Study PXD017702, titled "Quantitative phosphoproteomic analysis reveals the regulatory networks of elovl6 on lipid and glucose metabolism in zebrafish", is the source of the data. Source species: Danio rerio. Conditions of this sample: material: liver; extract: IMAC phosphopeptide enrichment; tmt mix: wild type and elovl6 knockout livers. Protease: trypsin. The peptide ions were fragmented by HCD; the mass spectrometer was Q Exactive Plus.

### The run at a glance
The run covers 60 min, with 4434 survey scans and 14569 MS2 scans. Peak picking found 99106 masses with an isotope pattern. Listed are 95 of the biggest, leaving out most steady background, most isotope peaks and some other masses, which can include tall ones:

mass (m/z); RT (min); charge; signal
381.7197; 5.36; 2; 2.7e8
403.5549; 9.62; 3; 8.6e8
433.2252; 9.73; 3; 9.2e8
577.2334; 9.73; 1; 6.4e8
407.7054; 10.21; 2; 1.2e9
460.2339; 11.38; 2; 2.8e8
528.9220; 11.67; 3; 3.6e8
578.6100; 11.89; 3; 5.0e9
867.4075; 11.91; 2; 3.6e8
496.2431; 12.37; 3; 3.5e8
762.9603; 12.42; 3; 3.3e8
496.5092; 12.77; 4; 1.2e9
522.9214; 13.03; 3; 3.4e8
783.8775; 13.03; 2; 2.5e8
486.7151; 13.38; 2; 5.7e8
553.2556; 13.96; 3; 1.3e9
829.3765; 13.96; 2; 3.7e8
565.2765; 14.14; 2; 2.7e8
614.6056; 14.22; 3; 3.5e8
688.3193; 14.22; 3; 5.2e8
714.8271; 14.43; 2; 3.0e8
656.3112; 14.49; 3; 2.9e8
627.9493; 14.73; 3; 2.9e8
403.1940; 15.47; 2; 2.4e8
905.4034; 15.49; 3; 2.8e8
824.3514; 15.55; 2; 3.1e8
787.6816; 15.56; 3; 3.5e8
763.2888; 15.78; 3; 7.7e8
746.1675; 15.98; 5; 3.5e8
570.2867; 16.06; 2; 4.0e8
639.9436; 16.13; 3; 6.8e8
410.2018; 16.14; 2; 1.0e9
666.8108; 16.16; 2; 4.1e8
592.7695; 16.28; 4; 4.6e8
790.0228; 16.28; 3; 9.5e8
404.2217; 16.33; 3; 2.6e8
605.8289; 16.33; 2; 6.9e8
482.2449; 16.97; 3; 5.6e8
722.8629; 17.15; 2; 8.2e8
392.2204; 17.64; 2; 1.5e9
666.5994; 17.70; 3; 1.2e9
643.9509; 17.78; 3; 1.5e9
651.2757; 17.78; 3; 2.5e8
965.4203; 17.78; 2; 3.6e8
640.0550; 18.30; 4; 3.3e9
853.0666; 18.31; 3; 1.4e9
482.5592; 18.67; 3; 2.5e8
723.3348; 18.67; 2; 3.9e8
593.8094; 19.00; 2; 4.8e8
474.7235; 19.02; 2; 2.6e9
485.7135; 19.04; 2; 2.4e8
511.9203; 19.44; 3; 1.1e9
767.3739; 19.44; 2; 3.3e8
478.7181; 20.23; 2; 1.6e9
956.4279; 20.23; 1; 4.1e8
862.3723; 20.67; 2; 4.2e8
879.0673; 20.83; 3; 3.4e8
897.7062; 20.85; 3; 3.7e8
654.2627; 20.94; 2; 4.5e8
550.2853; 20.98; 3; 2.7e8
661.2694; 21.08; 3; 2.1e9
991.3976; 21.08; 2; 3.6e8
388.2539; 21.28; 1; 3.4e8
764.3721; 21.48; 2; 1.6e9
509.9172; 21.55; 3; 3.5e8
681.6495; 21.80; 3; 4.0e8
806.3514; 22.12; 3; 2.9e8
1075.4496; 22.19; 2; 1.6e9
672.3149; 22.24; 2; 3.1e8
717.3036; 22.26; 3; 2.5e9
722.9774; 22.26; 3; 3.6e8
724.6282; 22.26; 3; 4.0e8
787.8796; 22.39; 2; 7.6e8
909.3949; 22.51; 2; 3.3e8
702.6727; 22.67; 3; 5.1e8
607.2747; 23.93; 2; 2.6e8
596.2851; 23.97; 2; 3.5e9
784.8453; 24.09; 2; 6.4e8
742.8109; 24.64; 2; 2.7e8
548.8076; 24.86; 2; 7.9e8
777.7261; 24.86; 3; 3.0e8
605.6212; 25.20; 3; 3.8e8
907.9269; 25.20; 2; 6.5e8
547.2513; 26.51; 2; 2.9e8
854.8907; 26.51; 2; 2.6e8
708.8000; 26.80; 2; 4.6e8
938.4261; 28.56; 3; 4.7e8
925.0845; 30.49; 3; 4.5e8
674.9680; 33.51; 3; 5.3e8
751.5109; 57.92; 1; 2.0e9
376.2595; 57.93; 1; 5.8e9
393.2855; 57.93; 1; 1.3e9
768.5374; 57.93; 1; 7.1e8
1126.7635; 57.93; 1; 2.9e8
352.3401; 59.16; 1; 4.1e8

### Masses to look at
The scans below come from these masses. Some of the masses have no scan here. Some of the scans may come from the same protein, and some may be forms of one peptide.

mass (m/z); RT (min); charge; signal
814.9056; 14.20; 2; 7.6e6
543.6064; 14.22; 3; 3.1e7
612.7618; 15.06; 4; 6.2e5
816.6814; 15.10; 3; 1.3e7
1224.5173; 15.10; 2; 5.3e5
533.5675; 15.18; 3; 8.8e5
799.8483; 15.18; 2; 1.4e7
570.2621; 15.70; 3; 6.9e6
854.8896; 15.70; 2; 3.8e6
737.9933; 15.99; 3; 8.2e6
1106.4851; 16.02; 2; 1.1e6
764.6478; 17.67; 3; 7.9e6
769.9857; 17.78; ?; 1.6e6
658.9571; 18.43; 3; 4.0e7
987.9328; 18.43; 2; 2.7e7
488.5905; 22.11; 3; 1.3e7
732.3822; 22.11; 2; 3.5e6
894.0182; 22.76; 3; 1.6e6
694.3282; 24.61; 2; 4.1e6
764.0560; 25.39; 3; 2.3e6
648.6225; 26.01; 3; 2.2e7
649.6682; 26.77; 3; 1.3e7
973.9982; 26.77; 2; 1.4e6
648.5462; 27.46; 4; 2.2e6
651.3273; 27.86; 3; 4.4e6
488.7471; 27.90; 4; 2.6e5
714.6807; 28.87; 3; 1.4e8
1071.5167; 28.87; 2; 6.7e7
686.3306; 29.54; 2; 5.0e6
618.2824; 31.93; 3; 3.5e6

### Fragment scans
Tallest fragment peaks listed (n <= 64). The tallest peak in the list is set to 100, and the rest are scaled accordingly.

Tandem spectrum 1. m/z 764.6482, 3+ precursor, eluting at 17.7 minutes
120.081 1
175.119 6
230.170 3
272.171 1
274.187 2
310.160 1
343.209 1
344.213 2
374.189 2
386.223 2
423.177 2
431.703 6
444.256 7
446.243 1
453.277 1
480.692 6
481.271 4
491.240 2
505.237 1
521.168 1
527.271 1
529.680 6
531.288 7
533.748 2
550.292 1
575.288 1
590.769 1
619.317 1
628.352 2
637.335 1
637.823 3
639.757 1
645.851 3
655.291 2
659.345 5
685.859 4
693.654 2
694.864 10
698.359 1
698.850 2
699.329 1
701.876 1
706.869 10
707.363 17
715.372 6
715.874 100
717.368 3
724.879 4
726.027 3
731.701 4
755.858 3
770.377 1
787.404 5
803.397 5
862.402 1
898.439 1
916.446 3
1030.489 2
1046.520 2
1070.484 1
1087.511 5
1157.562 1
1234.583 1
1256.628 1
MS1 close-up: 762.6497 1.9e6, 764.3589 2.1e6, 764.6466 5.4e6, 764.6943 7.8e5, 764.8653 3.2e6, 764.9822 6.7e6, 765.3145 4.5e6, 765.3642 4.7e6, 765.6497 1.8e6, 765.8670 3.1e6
What each peak is:
| m/z | ion |
|---|---|
| 175.119 | y1 +R |
| 444.256 | y4 +PAT |
| 531.288 | y5 +S |
| 659.345 | y6 +Q |
| 787.404 | y7 +Q |
| 916.446 | y8 +E |
| 1030.489 | y9 +N |
| 1087.511 | y10 +G |
| 1234.583 | y11 +F |
| 344.213 | b1 +[TMT6plex]-N |
| 481.271 | b2 +H |
| 529.680 | b6^2+ |
| 770.377 | y7-NH3 |
| 898.439 | y8-H2O |
| 1070.484 | y10-NH3 |
| 550.292 | b3-H3PO4 |
| 423.177 | b5-H3PO4^2+ |
| 480.692 | b6-H3PO4^2+ |
| 521.168 | b6-NH3^2+ |
| 639.757 | b9-H3PO4^2+ |
| 453.277 | a2 |
| 120.081 | Imm-F |
| 230.170 | intact tag |
ID: [TMT6plex]-NHS[Phospho]S[Phospho]QDFGNEQQSPATR
How sure: 0.99
Other candidates: -

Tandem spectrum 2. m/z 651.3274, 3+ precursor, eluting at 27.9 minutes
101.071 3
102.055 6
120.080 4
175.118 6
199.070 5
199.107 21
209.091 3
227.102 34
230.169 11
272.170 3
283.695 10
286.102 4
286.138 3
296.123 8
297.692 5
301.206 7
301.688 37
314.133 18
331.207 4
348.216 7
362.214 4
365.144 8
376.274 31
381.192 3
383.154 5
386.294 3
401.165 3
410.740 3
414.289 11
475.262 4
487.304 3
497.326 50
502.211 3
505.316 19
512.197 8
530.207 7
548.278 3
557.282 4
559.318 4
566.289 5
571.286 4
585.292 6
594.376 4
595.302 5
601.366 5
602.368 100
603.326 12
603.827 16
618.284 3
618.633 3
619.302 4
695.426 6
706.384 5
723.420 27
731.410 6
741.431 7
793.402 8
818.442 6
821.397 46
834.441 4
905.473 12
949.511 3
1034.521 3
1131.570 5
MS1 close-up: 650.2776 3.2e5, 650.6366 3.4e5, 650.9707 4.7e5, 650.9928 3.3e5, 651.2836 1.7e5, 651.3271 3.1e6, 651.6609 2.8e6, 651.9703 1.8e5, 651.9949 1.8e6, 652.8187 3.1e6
What each peak is:
| m/z | ion |
|---|---|
| 376.274 | y1 +K[TMT6plex] |
| 505.316 | y2 +E |
| 602.368 | y3 +P |
| 301.688 | y3^2+ |
| 731.410 | y4 +E |
| 818.442 | y5 +S |
| 905.473 | y6 +S |
| 1034.521 | y7 +E |
| 1131.570 | y8 +P |
| 566.289 | y8^2+ |
| 301.206 | b1 +[TMT6plex]-A |
| 414.289 | b2 +I |
| 595.302 | b3 +T[Phospho] |
| 821.397 | b5 +PE |
| 487.304 | y2-H2O |
| 557.282 | y8-H2O^2+ |
| 497.326 | b3-H3PO4 |
| 594.376 | b4-H3PO4 |
| 723.420 | b5-H3PO4 |
| 949.511 | b7-H3PO4 |
| 386.294 | a2 |
| 793.402 | a5 |
| 199.107 | PE-CO internal |
| 209.091 | PE-H2O internal |
| 227.102 | PE internal |
| 296.123 | PES-H2O internal |
| 314.133 | PES internal |
| 401.165 | PESS internal |
| 530.207 | PESSE internal |
| 102.055 | Imm-E |
| 230.169 | intact tag |
ID: [TMT6plex]-AIT[Phospho]PEPESSEPEK[TMT6plex]
How sure: 0.99
Other candidates: -

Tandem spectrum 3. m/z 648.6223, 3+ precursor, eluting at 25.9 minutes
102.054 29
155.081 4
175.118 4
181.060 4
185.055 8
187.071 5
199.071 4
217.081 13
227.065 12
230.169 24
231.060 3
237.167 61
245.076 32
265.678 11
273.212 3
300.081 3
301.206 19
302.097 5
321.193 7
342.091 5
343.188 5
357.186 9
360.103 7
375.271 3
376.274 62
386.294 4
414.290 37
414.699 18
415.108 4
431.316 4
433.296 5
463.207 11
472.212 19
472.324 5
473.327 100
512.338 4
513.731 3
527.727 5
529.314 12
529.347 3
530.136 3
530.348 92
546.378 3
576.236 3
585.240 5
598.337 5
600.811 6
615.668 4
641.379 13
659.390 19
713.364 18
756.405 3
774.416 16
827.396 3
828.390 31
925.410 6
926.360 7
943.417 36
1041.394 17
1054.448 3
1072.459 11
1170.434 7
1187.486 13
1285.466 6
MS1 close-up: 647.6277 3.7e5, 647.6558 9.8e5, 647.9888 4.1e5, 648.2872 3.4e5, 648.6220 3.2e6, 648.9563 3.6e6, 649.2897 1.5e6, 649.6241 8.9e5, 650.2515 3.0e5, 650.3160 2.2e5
What each peak is: none
ID: no peptide assigned

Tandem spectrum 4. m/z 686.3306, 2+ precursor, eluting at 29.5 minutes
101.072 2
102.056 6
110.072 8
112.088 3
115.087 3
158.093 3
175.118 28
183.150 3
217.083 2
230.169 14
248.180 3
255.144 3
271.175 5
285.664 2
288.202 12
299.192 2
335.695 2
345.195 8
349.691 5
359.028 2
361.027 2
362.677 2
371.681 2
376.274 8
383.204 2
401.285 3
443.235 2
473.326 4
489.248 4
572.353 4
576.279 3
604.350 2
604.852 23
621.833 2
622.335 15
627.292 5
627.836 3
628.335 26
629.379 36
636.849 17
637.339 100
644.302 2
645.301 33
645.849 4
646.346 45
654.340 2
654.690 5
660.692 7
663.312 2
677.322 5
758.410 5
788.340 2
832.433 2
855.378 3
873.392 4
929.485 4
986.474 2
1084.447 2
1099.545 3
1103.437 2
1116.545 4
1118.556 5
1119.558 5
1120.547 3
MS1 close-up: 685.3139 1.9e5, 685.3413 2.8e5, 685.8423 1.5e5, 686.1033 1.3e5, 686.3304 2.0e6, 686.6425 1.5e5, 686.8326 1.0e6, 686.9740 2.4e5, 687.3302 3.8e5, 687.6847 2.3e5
What each peak is:
| m/z | ion |
|---|---|
| 175.118 | y1 +R |
| 288.202 | y2 +L |
| 401.285 | y3 +I |
| 629.379 | y5 +PM |
| 345.195 | b1 +[TMT6plex]-D |
| 489.248 | b3 +GS |
| 576.279 | b4 +S |
| 1084.447 | b8 |
| 158.093 | y1-NH3 |
| 271.175 | y2-NH3 |
| 929.485 | y9-H3PO4 |
| 645.301 | b5-H3PO4 |
| 873.392 | b7-H3PO4 |
| 986.474 | b8-H3PO4 |
| 637.339 | precursor-H3PO4^2+ |
| 677.322 | precursor-H2O^2+ |
| 112.088 | Imm-R-NH3 |
| 230.169 | intact tag |
ID: [TMT6plex]-DGSSS[Phospho]PMILR
How sure: 0.98
Other candidates: -

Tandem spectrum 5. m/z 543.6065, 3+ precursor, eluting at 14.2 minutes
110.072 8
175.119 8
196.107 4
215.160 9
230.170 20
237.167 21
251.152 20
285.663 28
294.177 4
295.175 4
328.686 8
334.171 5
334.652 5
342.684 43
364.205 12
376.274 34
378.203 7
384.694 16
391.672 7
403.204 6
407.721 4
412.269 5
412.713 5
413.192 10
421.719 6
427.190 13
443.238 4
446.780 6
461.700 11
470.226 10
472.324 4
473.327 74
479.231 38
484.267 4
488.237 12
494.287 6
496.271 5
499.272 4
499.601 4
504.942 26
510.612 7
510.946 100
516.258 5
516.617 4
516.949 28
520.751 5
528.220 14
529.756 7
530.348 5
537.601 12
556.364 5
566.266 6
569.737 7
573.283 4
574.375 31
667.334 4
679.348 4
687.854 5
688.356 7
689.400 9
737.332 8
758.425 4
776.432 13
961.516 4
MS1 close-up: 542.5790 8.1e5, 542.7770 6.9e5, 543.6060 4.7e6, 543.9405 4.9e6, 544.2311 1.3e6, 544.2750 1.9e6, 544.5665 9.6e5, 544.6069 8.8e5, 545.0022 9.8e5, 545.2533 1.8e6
What each peak is:
| m/z | ion |
|---|---|
| 376.274 | y1 +K[TMT6plex] |
| 473.327 | y2 +P |
| 237.167 | y2^2+ |
| 574.375 | y3 +T |
| 689.400 | y4 +D |
| 776.432 | y5 +S |
| 961.516 | y7 +NA |
| 251.152 | b2^2+ +[TMT6plex]-RD |
| 334.652 | b3^2+ +S[Phospho] |
| 391.672 | b4^2+ +N |
| 427.190 | b5^2+ +A |
| 528.220 | b7^2+ +SD |
| 556.364 | y3-H2O |
| 758.425 | y5-H2O |
| 573.283 | y9-H3PO4^2+ |
| 484.267 | b2-NH3 |
| 285.663 | b3-H3PO4^2+ |
| 342.684 | b4-H3PO4^2+ |
| 378.203 | b5-H3PO4^2+ |
| 421.719 | b6-H3PO4^2+ |
| 461.700 | b6-H2O^2+ |
| 479.231 | b7-H3PO4^2+ |
| 529.756 | b8-H3PO4^2+ |
| 569.737 | b8-H2O^2+ |
| 510.946 | precursor-H3PO4^3+ |
| 537.601 | precursor-H2O^3+ |
| 230.170 | intact tag |
ID: [TMT6plex]-RDS[Phospho]NASDTPK[TMT6plex]
How sure: 0.99
Other candidates: -

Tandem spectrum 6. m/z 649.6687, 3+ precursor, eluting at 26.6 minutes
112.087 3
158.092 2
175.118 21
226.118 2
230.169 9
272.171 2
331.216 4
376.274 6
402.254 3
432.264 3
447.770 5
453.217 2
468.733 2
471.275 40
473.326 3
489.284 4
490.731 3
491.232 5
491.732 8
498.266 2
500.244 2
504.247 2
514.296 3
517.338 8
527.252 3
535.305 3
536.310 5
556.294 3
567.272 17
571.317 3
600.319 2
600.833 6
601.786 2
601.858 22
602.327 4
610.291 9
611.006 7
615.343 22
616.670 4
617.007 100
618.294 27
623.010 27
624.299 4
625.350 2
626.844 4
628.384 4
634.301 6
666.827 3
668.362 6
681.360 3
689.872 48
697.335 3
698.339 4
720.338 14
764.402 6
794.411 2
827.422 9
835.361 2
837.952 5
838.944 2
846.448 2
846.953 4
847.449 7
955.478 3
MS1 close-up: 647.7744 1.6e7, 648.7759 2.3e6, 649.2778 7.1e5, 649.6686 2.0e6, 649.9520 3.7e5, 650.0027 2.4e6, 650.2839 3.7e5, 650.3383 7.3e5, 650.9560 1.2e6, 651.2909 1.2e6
What each peak is:
| m/z | ion |
|---|---|
| 175.118 | y1 +R |
| 514.296 | y4 +PLE |
| 615.343 | y5 +T |
| 827.422 | y7 +PD |
| 955.478 | y8 +Q |
| 556.294 | y9^2+ +R |
| 689.872 | y12^2+ +PGL |
| 331.216 | b1 +[TMT6plex]-T |
| 402.254 | b2 +A |
| 666.827 | b10^2+ |
| 158.092 | y1-NH3 |
| 681.360 | y12-NH3^2+ |
| 471.275 | b3-H3PO4 |
| 625.350 | b5-H3PO4 |
| 447.770 | b7-H3PO4^2+ |
| 668.362 | b11-H3PO4^2+ |
| 837.952 | b14-H3PO4^2+ |
| 617.007 | precursor-H3PO4^3+ |
| 226.118 | QP internal |
| 112.087 | Imm-R-NH3 |
| 230.169 | intact tag |
ID: [TMT6plex]-TAS[Phospho]PGLRQPDTPLER
How sure: 0.99
Other candidates: -

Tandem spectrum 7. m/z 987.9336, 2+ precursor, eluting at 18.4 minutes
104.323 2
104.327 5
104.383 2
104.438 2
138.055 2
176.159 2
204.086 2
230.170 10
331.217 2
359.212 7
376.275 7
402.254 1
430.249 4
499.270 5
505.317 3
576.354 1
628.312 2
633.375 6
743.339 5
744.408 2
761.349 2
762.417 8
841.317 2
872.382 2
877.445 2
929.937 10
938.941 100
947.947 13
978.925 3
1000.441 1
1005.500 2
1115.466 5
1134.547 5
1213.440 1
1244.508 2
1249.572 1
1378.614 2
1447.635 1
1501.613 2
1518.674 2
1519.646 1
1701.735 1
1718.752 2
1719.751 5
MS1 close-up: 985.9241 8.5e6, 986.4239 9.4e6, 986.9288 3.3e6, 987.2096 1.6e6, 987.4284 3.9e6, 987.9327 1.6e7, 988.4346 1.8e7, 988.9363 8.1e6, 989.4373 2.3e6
What each peak is:
| m/z | ion |
|---|---|
| 376.275 | y1 +K[TMT6plex] |
| 505.317 | y2 +E |
| 576.354 | y3 +A |
| 633.375 | y4 +G |
| 762.417 | y5 +E |
| 877.445 | y6 +D |
| 1005.500 | y7 +Q |
| 1134.547 | y8 +E |
| 1249.572 | y9 +D |
| 1378.614 | y10 +E |
| 359.212 | b1 +[TMT6plex]-E |
| 430.249 | b2 +A |
| 841.317 | b5 +S[Phospho]ED |
| 1213.440 | b8 +EQD |
| 744.408 | y5-H2O |
| 1447.635 | y11-H3PO4 |
| 1518.674 | y12-H3PO4 |
| 499.270 | b3-H3PO4 |
| 628.312 | b4-H3PO4 |
| 743.339 | b5-H3PO4 |
| 872.382 | b6-H3PO4 |
| 1000.441 | b7-H3PO4 |
| 1115.466 | b8-H3PO4 |
| 1244.508 | b9-H3PO4 |
| 1501.613 | b12-H3PO4 |
| 331.217 | a1 |
| 402.254 | a2 |
| 938.941 | precursor-H3PO4^2+ |
| 978.925 | precursor-H2O^2+ |
| 230.170 | intact tag |
ID: [TMT6plex]-EAS[Phospho]EDEQDEGAEK[TMT6plex]
How sure: 0.99
Other candidates: -

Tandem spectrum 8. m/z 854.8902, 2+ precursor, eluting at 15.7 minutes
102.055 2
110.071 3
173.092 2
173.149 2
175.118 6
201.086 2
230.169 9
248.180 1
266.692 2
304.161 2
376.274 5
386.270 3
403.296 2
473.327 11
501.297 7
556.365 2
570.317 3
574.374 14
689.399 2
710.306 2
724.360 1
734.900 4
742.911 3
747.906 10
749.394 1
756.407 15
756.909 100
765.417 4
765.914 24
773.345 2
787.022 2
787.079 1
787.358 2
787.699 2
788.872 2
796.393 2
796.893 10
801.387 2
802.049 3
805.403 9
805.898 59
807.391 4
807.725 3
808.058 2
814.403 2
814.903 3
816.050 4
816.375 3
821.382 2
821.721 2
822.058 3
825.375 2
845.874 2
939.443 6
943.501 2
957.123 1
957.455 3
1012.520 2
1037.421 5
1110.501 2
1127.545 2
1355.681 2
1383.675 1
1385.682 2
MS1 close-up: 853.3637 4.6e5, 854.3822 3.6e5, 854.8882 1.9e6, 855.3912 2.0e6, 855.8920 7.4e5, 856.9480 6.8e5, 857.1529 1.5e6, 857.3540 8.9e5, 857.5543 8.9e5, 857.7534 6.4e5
Against scan 5, this peptide measures about 79.97 Da heavier. Recurring here: that scan's y1, y2, y3 and y4.
What each peak is:
| m/z | ion |
|---|---|
| 376.274 | y1 +K[TMT6plex] |
| 473.327 | y2 +P |
| 574.374 | y3 +T |
| 689.399 | y4 +D |
| 386.270 | b1 +[TMT6plex]-R |
| 501.297 | b2 +D |
| 556.365 | y3-H2O |
| 943.501 | y7-H3PO4 |
| 1110.501 | y8-H3PO4 |
| 570.317 | b3-H3PO4 |
| 1037.421 | b7-H3PO4 |
| 805.898 | precursor-H3PO4^2+ |
| 845.874 | precursor-H2O^2+ |
| 230.169 | intact tag |
ID: [TMT6plex]-RDS[Phospho]NAS[Phospho]DTPK[TMT6plex]
How sure: 0.99
Other candidates: -

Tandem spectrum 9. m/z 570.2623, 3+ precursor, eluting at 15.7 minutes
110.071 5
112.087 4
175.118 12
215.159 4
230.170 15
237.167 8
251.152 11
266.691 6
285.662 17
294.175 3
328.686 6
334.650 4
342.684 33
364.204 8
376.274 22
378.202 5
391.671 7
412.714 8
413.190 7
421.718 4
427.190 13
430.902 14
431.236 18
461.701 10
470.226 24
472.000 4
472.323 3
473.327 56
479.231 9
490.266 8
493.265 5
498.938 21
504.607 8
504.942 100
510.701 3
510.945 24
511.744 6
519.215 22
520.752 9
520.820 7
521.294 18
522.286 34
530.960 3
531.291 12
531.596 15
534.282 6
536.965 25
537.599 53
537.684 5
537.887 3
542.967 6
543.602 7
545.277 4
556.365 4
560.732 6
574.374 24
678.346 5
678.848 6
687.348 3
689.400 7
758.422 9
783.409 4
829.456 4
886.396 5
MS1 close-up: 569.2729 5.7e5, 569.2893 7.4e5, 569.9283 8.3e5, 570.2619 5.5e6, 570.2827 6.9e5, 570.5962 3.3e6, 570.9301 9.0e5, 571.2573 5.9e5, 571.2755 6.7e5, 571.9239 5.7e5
The same neutral mass as scan 8, in a different charge state and at about the same time. Recurring here: scan 8's y1, y2, y3 and y4.
What each peak is:
| m/z | ion |
|---|---|
| 376.274 | y1 +K[TMT6plex] |
| 473.327 | y2 +P |
| 237.167 | y2^2+ |
| 574.374 | y3 +T |
| 689.400 | y4 +D |
| 251.152 | b2^2+ +[TMT6plex]-RD |
| 334.650 | b3^2+ +S[Phospho] |
| 391.671 | b4^2+ +N |
| 427.190 | b5^2+ +A |
| 556.365 | y3-H2O |
| 758.422 | y5-H3PO4 |
| 829.456 | y6-H3PO4 |
| 285.662 | b3-H3PO4^2+ |
| 342.684 | b4-H3PO4^2+ |
| 378.202 | b5-H3PO4^2+ |
| 461.701 | b6-H3PO4^2+ |
| 519.215 | b7-H3PO4^2+ |
| 537.599 | precursor-H3PO4^3+ |
| 112.087 | Imm-R-NH3 |
| 230.170 | intact tag |
ID: [TMT6plex]-RDS[Phospho]NAS[Phospho]DTPK[TMT6plex]
How sure: 0.99
Other candidates: -

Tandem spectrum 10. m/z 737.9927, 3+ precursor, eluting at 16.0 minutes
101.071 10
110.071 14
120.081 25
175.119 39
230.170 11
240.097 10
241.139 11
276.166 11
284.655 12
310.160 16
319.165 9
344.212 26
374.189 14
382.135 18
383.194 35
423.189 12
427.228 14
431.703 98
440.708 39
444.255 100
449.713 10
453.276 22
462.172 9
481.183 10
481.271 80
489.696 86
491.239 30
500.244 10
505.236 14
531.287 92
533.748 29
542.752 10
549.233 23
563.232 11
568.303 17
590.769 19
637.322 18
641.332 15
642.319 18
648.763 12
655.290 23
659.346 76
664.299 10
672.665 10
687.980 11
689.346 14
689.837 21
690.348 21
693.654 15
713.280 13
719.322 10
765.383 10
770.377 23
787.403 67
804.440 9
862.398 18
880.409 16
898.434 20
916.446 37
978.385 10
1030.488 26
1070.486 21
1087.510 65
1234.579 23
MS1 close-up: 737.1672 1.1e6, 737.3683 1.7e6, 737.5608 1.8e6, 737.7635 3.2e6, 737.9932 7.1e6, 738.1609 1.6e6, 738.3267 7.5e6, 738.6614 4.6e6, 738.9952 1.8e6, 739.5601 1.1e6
Against scan 1, this peptide measures about 79.97 Da lighter. Recurring here: scan 1's y4, y5, y6, y7, y8, y9, y10 and y11. Shifted by that mass, divided by the ion's charge: that scan's b6^2+ to 489.696.
What each peak is:
| m/z | ion |
|---|---|
| 175.119 | y1 +R |
| 276.166 | y2 +T |
| 444.255 | y4 +PA |
| 531.287 | y5 +S |
| 659.346 | y6 +Q |
| 787.403 | y7 +Q |
| 916.446 | y8 +E |
| 1030.488 | y9 +N |
| 1087.510 | y10 +G |
| 1234.579 | y11 +F |
| 344.212 | b1 +[TMT6plex]-N |
| 481.271 | b2 +H |
| 241.139 | b2^2+ |
| 568.303 | b3 +S |
| 284.655 | b3^2+ |
| 978.385 | b6 +S[Phospho]QD |
| 489.696 | b6^2+ |
| 563.232 | b7^2+ +F |
| 648.763 | b9^2+ +GN |
| 713.280 | b10^2+ +E |
| 427.228 | y4-NH3 |
| 641.332 | y6-H2O |
| 642.319 | y6-NH3 |
| 770.377 | y7-NH3 |
| 898.434 | y8-H2O |
| 1070.486 | y10-NH3 |
| 637.322 | b4-H3PO4 |
| 319.165 | b4-H3PO4^2+ |
| 765.383 | b5-H3PO4 |
| 383.194 | b5-H3PO4^2+ |
| 880.409 | b6-H3PO4 |
| 440.708 | b6-H3PO4^2+ |
| 481.183 | b6-NH3^2+ |
| 542.752 | b8-H3PO4^2+ |
| 664.299 | b10-H3PO4^2+ |
| 453.276 | a2 |
| 101.071 | Imm-Q |
| 110.071 | Imm-H |
| 120.081 | Imm-F |
| 230.170 | intact tag |
ID: [TMT6plex]-NHSS[Phospho]QDFGNEQQSPATR
How sure: 0.99
Other candidates: -

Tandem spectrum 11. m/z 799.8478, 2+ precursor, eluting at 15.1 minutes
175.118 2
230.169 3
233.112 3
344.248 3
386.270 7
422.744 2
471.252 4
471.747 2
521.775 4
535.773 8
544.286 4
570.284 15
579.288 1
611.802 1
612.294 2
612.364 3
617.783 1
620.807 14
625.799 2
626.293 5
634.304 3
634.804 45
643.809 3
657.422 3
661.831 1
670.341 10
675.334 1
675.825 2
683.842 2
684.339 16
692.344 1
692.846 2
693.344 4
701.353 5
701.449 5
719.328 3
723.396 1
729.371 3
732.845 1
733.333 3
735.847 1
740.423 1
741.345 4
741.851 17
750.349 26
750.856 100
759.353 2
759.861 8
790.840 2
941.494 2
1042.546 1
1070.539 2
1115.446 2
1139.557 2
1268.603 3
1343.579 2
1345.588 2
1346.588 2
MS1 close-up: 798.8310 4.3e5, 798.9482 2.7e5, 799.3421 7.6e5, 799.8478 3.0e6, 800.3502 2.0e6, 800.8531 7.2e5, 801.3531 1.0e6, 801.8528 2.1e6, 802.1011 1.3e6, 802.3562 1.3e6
What each peak is:
| m/z | ion |
|---|---|
| 233.112 | y2 +VD |
| 386.270 | b1 +[TMT6plex]-R |
| 612.364 | b3 +PE |
| 740.423 | b5 +GA |
| 941.494 | b7 +SN |
| 471.252 | b7^2+ |
| 1070.539 | b8 +E |
| 535.773 | b8^2+ |
| 733.333 | b11^2+ +S[Phospho]EV |
| 1115.446 | y11-H3PO4 |
| 723.396 | b5-NH3 |
| 1139.557 | b9-H3PO4 |
| 570.284 | b9-H3PO4^2+ |
| 1268.603 | b10-H3PO4 |
| 634.804 | b10-H3PO4^2+ |
| 684.339 | b11-H3PO4^2+ |
| 1042.546 | a8 |
| 750.856 | precursor-H3PO4^2+ |
| 790.840 | precursor-H2O^2+ |
| 230.169 | intact tag |
ID: [TMT6plex]-RPEGASNES[Phospho]EVD
How sure: 0.99
Other candidates: -

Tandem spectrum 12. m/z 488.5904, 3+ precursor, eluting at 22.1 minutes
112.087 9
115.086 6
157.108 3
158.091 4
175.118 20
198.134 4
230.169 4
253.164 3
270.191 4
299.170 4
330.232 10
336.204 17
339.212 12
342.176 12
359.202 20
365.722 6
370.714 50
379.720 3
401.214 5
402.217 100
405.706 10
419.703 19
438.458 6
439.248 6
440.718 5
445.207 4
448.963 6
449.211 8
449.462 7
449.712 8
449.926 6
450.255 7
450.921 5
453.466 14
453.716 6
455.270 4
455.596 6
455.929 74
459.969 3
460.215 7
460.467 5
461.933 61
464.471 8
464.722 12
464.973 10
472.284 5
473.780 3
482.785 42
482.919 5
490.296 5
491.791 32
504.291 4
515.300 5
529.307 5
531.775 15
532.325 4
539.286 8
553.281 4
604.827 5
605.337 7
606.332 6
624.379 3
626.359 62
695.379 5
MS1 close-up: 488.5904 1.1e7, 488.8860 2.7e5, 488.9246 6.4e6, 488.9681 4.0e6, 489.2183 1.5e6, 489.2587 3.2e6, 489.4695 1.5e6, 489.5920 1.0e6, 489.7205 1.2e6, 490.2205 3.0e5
What each peak is:
| m/z | ion |
|---|---|
| 175.118 | y1 +R |
| 359.202 | y3 +PS |
| 472.284 | y4 +I |
| 529.307 | y5 +G |
| 626.359 | y6 +P |
| 531.775 | y9^2+ +IRS[Phospho] |
| 402.217 | b2 +[TMT6plex]-GD |
| 515.300 | b3 +I |
| 336.204 | b4^2+ +R |
| 419.703 | b5^2+ +S[Phospho] |
| 553.281 | b8^2+ +PGI |
| 157.108 | y1-H2O |
| 158.091 | y1-NH3 |
| 342.176 | y3-NH3 |
| 695.379 | y7-H3PO4 |
| 482.785 | y9-H3PO4^2+ |
| 370.714 | b5-H3PO4^2+ |
| 504.291 | b8-H3PO4^2+ |
| 455.929 | precursor-H3PO4^3+ |
| 270.191 | IR internal |
| 112.087 | Imm-R-NH3 |
| 230.169 | intact tag |
ID: [TMT6plex]-GDIRS[Phospho]PGIPSR
How sure: 0.90
Other candidates: [TMT6plex]-GDIRS[Phospho]PAVPSR (0.05)

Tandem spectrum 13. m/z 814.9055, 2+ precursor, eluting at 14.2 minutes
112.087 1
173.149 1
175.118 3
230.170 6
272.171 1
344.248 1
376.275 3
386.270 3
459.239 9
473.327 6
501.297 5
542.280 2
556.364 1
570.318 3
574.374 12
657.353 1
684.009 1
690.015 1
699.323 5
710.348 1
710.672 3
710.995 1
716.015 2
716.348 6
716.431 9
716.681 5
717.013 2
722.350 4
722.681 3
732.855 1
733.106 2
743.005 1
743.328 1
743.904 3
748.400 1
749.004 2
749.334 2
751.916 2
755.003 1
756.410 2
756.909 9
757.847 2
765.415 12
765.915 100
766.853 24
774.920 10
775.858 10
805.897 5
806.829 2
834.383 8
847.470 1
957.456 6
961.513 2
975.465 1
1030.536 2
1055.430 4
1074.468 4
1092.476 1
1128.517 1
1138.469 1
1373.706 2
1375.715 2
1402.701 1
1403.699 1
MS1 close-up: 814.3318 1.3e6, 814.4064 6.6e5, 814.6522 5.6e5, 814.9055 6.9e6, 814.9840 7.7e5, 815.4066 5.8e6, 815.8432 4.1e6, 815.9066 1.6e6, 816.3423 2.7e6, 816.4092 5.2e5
The same neutral mass as scan 5, in a different charge state and at about the same time. Recurring here: scan 5's y1, y2, y3 and y7.
What each peak is:
| m/z | ion |
|---|---|
| 376.275 | y1 +K[TMT6plex] |
| 473.327 | y2 +P |
| 574.374 | y3 +T |
| 847.470 | y6 +ASD |
| 961.513 | y7 +N |
| 1128.517 | y8 +S[Phospho] |
| 386.270 | b1 +[TMT6plex]-R |
| 501.297 | b2 +D |
| 1055.430 | b7 |
| 556.364 | y3-H2O |
| 1030.536 | y8-H3PO4 |
| 570.318 | b3-H3PO4 |
| 957.456 | b7-H3PO4 |
| 1138.469 | b8-H2O |
| 765.915 | precursor-H3PO4^2+ |
| 805.897 | precursor-H2O^2+ |
| 112.087 | Imm-R-NH3 |
| 230.170 | intact tag |
ID: [TMT6plex]-RDS[Phospho]NASDTPK[TMT6plex]
How sure: 0.98
Other candidates: -

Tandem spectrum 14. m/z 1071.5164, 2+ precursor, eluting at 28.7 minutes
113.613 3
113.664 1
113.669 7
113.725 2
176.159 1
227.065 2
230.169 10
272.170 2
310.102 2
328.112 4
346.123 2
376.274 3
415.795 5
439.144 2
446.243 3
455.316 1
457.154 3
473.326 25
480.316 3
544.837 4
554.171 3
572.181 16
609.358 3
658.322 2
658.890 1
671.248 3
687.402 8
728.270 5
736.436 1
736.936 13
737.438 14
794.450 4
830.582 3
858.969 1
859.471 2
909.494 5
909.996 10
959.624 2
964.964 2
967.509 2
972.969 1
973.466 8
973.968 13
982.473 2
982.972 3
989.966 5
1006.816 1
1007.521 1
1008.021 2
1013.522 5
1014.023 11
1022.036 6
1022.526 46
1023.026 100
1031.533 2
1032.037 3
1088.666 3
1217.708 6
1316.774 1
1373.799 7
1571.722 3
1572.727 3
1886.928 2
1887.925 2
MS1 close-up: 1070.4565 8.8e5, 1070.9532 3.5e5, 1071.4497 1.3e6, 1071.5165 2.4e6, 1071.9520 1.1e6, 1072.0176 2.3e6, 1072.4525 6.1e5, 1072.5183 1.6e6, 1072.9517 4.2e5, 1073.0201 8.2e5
What each peak is:
| m/z | ion |
|---|---|
| 376.274 | y1 +K[TMT6plex] |
| 473.326 | y2 +P |
| 830.582 | y3 +K[TMT6plex] |
| 959.624 | y4 +E |
| 1088.666 | y5 +E |
| 1217.708 | y6 +E |
| 1316.774 | y7 +V |
| 658.890 | y7^2+ |
| 1373.799 | y8 +G |
| 687.402 | y8^2+ |
| 736.936 | y9^2+ +V |
| 794.450 | y10^2+ +D |
| 858.969 | y11^2+ +E |
| 909.494 | y12^2+ +T |
| 455.316 | y2-H2O |
| 227.065 | b2-H3PO4 |
| 328.112 | b3-H3PO4 |
| 457.154 | b4-H3PO4 |
| 572.181 | b5-H3PO4 |
| 671.248 | b6-H3PO4 |
| 728.270 | b7-H3PO4 |
| 1571.722 | b12-H3PO4 |
| 1022.526 | precursor-H3PO4^2+ |
| 346.123 | DTE internal |
| 230.169 | intact tag |
| 737.438 | y9^2+ iso1 |
| 859.471 | y11^2+ iso1 |
| 909.996 | y12^2+ iso1 |
| 1023.026 | precursor-H3PO4^2+ iso1 |
| 1572.727 | b12-H3PO4 iso1 |
ID: [Acetyl]-S[Phospho]DTEDVGVEEEK[TMT6plex]PK[TMT6plex]
How sure: 0.90
Other candidates: [Acetyl]-SDT[Phospho]EDVGVEEEK[TMT6plex]PK[TMT6plex] (0.10)

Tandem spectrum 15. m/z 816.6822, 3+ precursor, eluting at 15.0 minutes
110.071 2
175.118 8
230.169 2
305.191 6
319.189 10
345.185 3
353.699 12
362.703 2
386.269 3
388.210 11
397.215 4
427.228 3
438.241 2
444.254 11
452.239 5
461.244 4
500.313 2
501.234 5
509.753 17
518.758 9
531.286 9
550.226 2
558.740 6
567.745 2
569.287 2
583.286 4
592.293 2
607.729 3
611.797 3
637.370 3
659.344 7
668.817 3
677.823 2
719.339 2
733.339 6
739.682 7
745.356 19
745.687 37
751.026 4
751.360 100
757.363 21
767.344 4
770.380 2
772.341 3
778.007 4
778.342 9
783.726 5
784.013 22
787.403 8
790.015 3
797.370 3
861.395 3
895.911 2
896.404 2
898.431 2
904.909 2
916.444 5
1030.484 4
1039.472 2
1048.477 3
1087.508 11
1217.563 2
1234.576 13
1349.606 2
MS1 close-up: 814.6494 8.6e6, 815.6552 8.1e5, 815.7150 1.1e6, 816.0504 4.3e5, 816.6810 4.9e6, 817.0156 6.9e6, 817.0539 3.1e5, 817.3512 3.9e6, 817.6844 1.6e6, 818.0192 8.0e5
Compared with scan 1, this peptide measures about 156.10 Da heavier. Recurring here: scan 1's y4, y5, y6, y7, y8, y9, y10 and y11. Shifted by that mass, divided by the ion's charge: that scan's b1 to 500.313 (b2 here), b2 to 637.370 (b3 here), b6^2+ to 607.729 (b7^2+ here).
What each peak is:
| m/z | ion |
|---|---|
| 175.118 | y1 +R |
| 444.254 | y4 +PAT |
| 531.286 | y5 +S |
| 659.344 | y6 +Q |
| 787.403 | y7 +Q |
| 916.444 | y8 +E |
| 1030.484 | y9 +N |
| 1087.508 | y10 +G |
| 1234.576 | y11 +F |
| 1349.606 | y12 +D |
| 386.269 | b1 +[TMT6plex]-R |
| 500.313 | b2 +N |
| 637.370 | b3 +H |
| 319.189 | b3^2+ |
| 607.729 | b7^2+ |
| 427.228 | y4-NH3 |
| 770.380 | y7-NH3 |
| 898.431 | y8-H2O |
| 353.699 | b4-H3PO4^2+ |
| 558.740 | b7-H3PO4^2+ |
| 784.013 | precursor-H3PO4^3+ |
| 110.071 | Imm-H |
| 230.169 | intact tag |
ID: [TMT6plex]-RNHS[Phospho]S[Phospho]QDFGNEQQSPATR
How sure: 0.99
Other candidates: -

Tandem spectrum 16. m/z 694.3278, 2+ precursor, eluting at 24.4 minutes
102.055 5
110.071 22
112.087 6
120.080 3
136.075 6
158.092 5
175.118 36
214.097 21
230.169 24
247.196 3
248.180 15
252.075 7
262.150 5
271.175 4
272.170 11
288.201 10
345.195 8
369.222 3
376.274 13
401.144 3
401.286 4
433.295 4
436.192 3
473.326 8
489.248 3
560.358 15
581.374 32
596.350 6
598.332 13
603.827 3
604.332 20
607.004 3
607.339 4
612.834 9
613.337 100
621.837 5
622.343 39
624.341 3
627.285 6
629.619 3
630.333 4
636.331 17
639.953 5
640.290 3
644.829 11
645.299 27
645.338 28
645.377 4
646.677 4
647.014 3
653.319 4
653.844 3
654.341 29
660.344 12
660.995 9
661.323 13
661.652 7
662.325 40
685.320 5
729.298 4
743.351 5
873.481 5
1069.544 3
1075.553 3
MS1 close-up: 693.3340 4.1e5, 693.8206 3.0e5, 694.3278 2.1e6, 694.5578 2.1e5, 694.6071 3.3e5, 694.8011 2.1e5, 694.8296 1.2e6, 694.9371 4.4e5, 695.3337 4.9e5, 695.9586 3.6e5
Relative to scan 4, the neutral mass is about 15.99 Da heavier. Shared peaks include that scan's b1, b3, y1, y2 and y3. Moved by the same mass: scan 4's y5 to 645.377.
What each peak is:
| m/z | ion |
|---|---|
| 175.118 | y1 +R |
| 288.201 | y2 +L |
| 401.286 | y3 +I |
| 645.377 | y5 +PM[Oxidation] |
| 345.195 | b1 +[TMT6plex]-D |
| 489.248 | b3 +GS |
| 158.092 | y1-NH3 |
| 271.175 | y2-NH3 |
| 581.374 | y5-CH4SO |
| 645.299 | b5-H3PO4 |
| 645.338 | precursor-H3PO4^2+ |
| 662.325 | precursor-CH4SO^2+ |
| 685.320 | precursor-H2O^2+ |
| 112.087 | Imm-R-NH3 |
| 230.169 | intact tag |
ID: [TMT6plex]-DGSSS[Phospho]PM[Oxidation]ILR
How sure: 0.75
Other candidates: [TMT6plex]-DGSS[Phospho]SPM[Oxidation]ILR (0.20)

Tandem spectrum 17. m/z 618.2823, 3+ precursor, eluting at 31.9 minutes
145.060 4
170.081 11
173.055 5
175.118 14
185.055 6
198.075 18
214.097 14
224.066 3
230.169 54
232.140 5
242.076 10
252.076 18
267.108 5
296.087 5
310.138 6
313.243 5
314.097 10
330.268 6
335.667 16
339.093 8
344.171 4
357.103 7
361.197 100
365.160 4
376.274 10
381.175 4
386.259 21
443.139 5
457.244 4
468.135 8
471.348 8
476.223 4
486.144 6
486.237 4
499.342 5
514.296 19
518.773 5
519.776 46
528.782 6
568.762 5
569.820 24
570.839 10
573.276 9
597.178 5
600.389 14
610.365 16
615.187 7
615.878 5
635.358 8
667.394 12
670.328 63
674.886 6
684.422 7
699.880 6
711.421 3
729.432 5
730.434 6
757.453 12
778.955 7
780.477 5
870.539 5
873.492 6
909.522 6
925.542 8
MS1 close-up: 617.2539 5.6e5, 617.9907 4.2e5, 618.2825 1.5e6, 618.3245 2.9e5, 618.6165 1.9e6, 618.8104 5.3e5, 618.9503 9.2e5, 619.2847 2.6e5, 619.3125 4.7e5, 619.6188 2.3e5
What each peak is: none
ID: no reliable match

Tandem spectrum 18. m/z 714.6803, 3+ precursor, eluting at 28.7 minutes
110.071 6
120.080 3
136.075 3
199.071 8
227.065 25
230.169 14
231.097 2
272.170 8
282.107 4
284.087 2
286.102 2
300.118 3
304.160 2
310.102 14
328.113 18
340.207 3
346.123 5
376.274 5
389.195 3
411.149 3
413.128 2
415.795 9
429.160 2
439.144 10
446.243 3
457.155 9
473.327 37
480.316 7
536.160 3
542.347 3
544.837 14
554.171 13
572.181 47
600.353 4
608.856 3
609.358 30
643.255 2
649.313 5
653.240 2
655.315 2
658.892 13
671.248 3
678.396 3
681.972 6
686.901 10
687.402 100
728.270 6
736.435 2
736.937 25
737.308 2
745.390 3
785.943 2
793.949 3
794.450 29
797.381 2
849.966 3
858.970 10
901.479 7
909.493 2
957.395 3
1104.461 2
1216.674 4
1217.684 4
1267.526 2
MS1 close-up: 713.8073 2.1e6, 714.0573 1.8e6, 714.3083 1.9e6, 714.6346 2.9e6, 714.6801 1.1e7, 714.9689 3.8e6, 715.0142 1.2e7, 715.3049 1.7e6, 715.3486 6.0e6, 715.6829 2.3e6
Same neutral mass as scan 14, in a different charge state and at about the same time. The peaks in common include that scan's y1, y2, y7^2+, y8^2+, y9^2+, y10^2+, y11^2+ and y12^2+.
What each peak is:
| m/z | ion |
|---|---|
| 376.274 | y1 +K[TMT6plex] |
| 473.327 | y2 +P |
| 415.795 | y3^2+ +K[TMT6plex] |
| 480.316 | y4^2+ +E |
| 544.837 | y5^2+ +E |
| 609.358 | y6^2+ +E |
| 658.892 | y7^2+ +V |
| 687.402 | y8^2+ +G |
| 736.937 | y9^2+ +V |
| 794.450 | y10^2+ +D |
| 858.970 | y11^2+ +E |
| 909.493 | y12^2+ +T |
| 600.353 | y6-H2O^2+ |
| 678.396 | y8-H2O^2+ |
| 785.943 | y10-NH3^2+ |
| 849.966 | y11-H2O^2+ |
| 227.065 | b2-H3PO4 |
| 328.113 | b3-H3PO4 |
| 457.155 | b4-H3PO4 |
| 572.181 | b5-H3PO4 |
| 671.248 | b6-H3PO4 |
| 728.270 | b7-H3PO4 |
| 231.097 | TE internal |
| 346.123 | DTE internal |
| 745.390 | EEEK[TMT6plex] internal |
| 230.169 | intact tag |
ID: [Acetyl]-S[Phospho]DTEDVGVEEEK[TMT6plex]PK[TMT6plex]
How sure: 0.90
Other candidates: [Acetyl]-SDT[Phospho]EDVGVEEEK[TMT6plex]PK[TMT6plex] (0.05)

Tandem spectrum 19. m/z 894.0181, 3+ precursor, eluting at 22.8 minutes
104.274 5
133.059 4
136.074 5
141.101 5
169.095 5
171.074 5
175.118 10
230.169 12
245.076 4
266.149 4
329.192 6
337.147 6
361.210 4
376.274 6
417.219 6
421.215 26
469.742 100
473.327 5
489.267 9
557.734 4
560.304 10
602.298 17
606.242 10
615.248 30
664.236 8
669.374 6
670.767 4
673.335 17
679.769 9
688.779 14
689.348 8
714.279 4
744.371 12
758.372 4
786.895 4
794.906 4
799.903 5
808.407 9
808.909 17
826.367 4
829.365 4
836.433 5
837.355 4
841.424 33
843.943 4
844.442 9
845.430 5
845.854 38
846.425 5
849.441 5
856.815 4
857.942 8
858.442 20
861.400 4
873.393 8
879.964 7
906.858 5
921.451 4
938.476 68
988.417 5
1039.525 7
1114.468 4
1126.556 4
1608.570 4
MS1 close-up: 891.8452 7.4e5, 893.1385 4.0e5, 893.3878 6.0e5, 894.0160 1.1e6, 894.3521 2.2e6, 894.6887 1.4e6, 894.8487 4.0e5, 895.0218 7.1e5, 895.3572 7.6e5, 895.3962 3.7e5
What each peak is:
| m/z | ion |
|---|---|
| 175.118 | y1 +R |
| 417.219 | y5 |
| 602.298 | y7 +GQ |
| 673.335 | y8 +A |
| 744.371 | y9 +A |
| 841.424 | y10 +P |
| 421.215 | y10^2+ |
| 938.476 | y11 +P |
| 469.742 | y11^2+ |
| 1039.525 | y12 +T |
| 1126.556 | y13 +S |
| 361.210 | b1 +[TMT6plex]-M |
| 489.267 | b2 +Q |
| 560.304 | b3 +A |
| 689.348 | b4 +E |
| 921.451 | y11-NH3 |
| 758.372 | b5-H3PO4 |
| 873.393 | b6-H3PO4 |
| 988.417 | b7-H3PO4 |
| 141.101 | PA-CO internal |
| 169.095 | PA internal |
| 245.076 | DE internal |
| 266.149 | PPA internal |
| 230.169 | intact tag |
ID: [TMT6plex]-MQAES[Phospho]DDS[Phospho]GDESTPPAAGQGGGAR
How sure: 0.98
Other candidates: -

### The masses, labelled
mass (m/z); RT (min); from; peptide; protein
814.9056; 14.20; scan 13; [TMT6plex]-RDS[Phospho]NASDTPK[TMT6plex]; eif4g3b
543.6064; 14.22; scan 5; [TMT6plex]-RDS[Phospho]NASDTPK[TMT6plex]; eif4g3b
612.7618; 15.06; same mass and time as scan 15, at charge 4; [TMT6plex]-RNHS[Phospho]S[Phospho]QDFGNEQQSPATR; cep170ba
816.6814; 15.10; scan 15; [TMT6plex]-RNHS[Phospho]S[Phospho]QDFGNEQQSPATR; cep170ba
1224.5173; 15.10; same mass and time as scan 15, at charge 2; [TMT6plex]-RNHS[Phospho]S[Phospho]QDFGNEQQSPATR; cep170ba
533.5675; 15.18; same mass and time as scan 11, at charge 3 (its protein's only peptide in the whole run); [TMT6plex]-RPEGASNES[Phospho]EVD; pex14 (rests on one peptide)
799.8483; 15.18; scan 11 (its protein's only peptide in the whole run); [TMT6plex]-RPEGASNES[Phospho]EVD; pex14 (rests on one peptide)
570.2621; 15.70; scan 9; [TMT6plex]-RDS[Phospho]NAS[Phospho]DTPK[TMT6plex]; eif4g3b
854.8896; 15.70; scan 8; [TMT6plex]-RDS[Phospho]NAS[Phospho]DTPK[TMT6plex]; eif4g3b
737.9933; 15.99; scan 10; [TMT6plex]-NHSS[Phospho]QDFGNEQQSPATR; cep170ba
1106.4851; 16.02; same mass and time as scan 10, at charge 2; [TMT6plex]-NHSS[Phospho]QDFGNEQQSPATR; cep170ba
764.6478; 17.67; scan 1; [TMT6plex]-NHS[Phospho]S[Phospho]QDFGNEQQSPATR; cep170ba
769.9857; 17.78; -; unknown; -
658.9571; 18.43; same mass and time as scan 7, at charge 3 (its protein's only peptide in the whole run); [TMT6plex]-EAS[Phospho]EDEQDEGAEK[TMT6plex]; abcf1 (rests on one peptide)
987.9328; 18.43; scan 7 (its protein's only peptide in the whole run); [TMT6plex]-EAS[Phospho]EDEQDEGAEK[TMT6plex]; abcf1 (rests on one peptide)
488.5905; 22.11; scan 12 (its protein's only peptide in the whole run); [TMT6plex]-GDIRS[Phospho]PGIPSR; ptbp1a (rests on one peptide)
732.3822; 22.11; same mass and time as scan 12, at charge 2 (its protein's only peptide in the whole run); [TMT6plex]-GDIRS[Phospho]PGIPSR; ptbp1a (rests on one peptide)
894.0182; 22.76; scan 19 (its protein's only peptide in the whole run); [TMT6plex]-MQAES[Phospho]DDS[Phospho]GDESTPPAAGQGGGAR; osbp (rests on one peptide)
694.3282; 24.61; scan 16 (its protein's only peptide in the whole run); [TMT6plex]-DGSSS[Phospho]PM[Oxidation]ILR (site uncertain); afap1l1b (rests on one peptide)
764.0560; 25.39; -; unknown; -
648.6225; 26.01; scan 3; unknown; -
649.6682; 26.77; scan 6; [TMT6plex]-TAS[Phospho]PGLRQPDTPLER; eif4g3b
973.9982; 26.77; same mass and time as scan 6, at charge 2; [TMT6plex]-TAS[Phospho]PGLRQPDTPLER; eif4g3b
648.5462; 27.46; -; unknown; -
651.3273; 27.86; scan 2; [TMT6plex]-AIT[Phospho]PEPESSEPEK[TMT6plex]; eif4g3b
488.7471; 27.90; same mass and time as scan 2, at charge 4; [TMT6plex]-AIT[Phospho]PEPESSEPEK[TMT6plex]; eif4g3b
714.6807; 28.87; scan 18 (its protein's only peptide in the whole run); [Acetyl]-S[Phospho]DTEDVGVEEEK[TMT6plex]PK[TMT6plex] (site uncertain); tnnt3b (rests on one peptide)
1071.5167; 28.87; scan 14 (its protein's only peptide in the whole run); [Acetyl]-S[Phospho]DTEDVGVEEEK[TMT6plex]PK[TMT6plex] (site uncertain); tnnt3b (rests on one peptide)
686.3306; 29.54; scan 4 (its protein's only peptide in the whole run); [TMT6plex]-DGSSS[Phospho]PMILR; afap1l1b (rests on one peptide)
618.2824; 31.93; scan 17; unknown; -

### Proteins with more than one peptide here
- Scans 1, 10 and 15: 2 peptides of Centrosomal protein of 170 kDa protein B isoform X1 (cep170ba, A0A8M6YT69). These scans cover residues 1014-1031 of its 1502 residues.
- Scans 2, 5, 6, 8, 9 and 13: 3 peptides of Eukaryotic translation initiation factor 4 gamma 3 isoform X1 (eif4g3b, A0AC58IL91). These scans cover residues 421-435, 495-507 and 1320-1329 of its 1733 residues.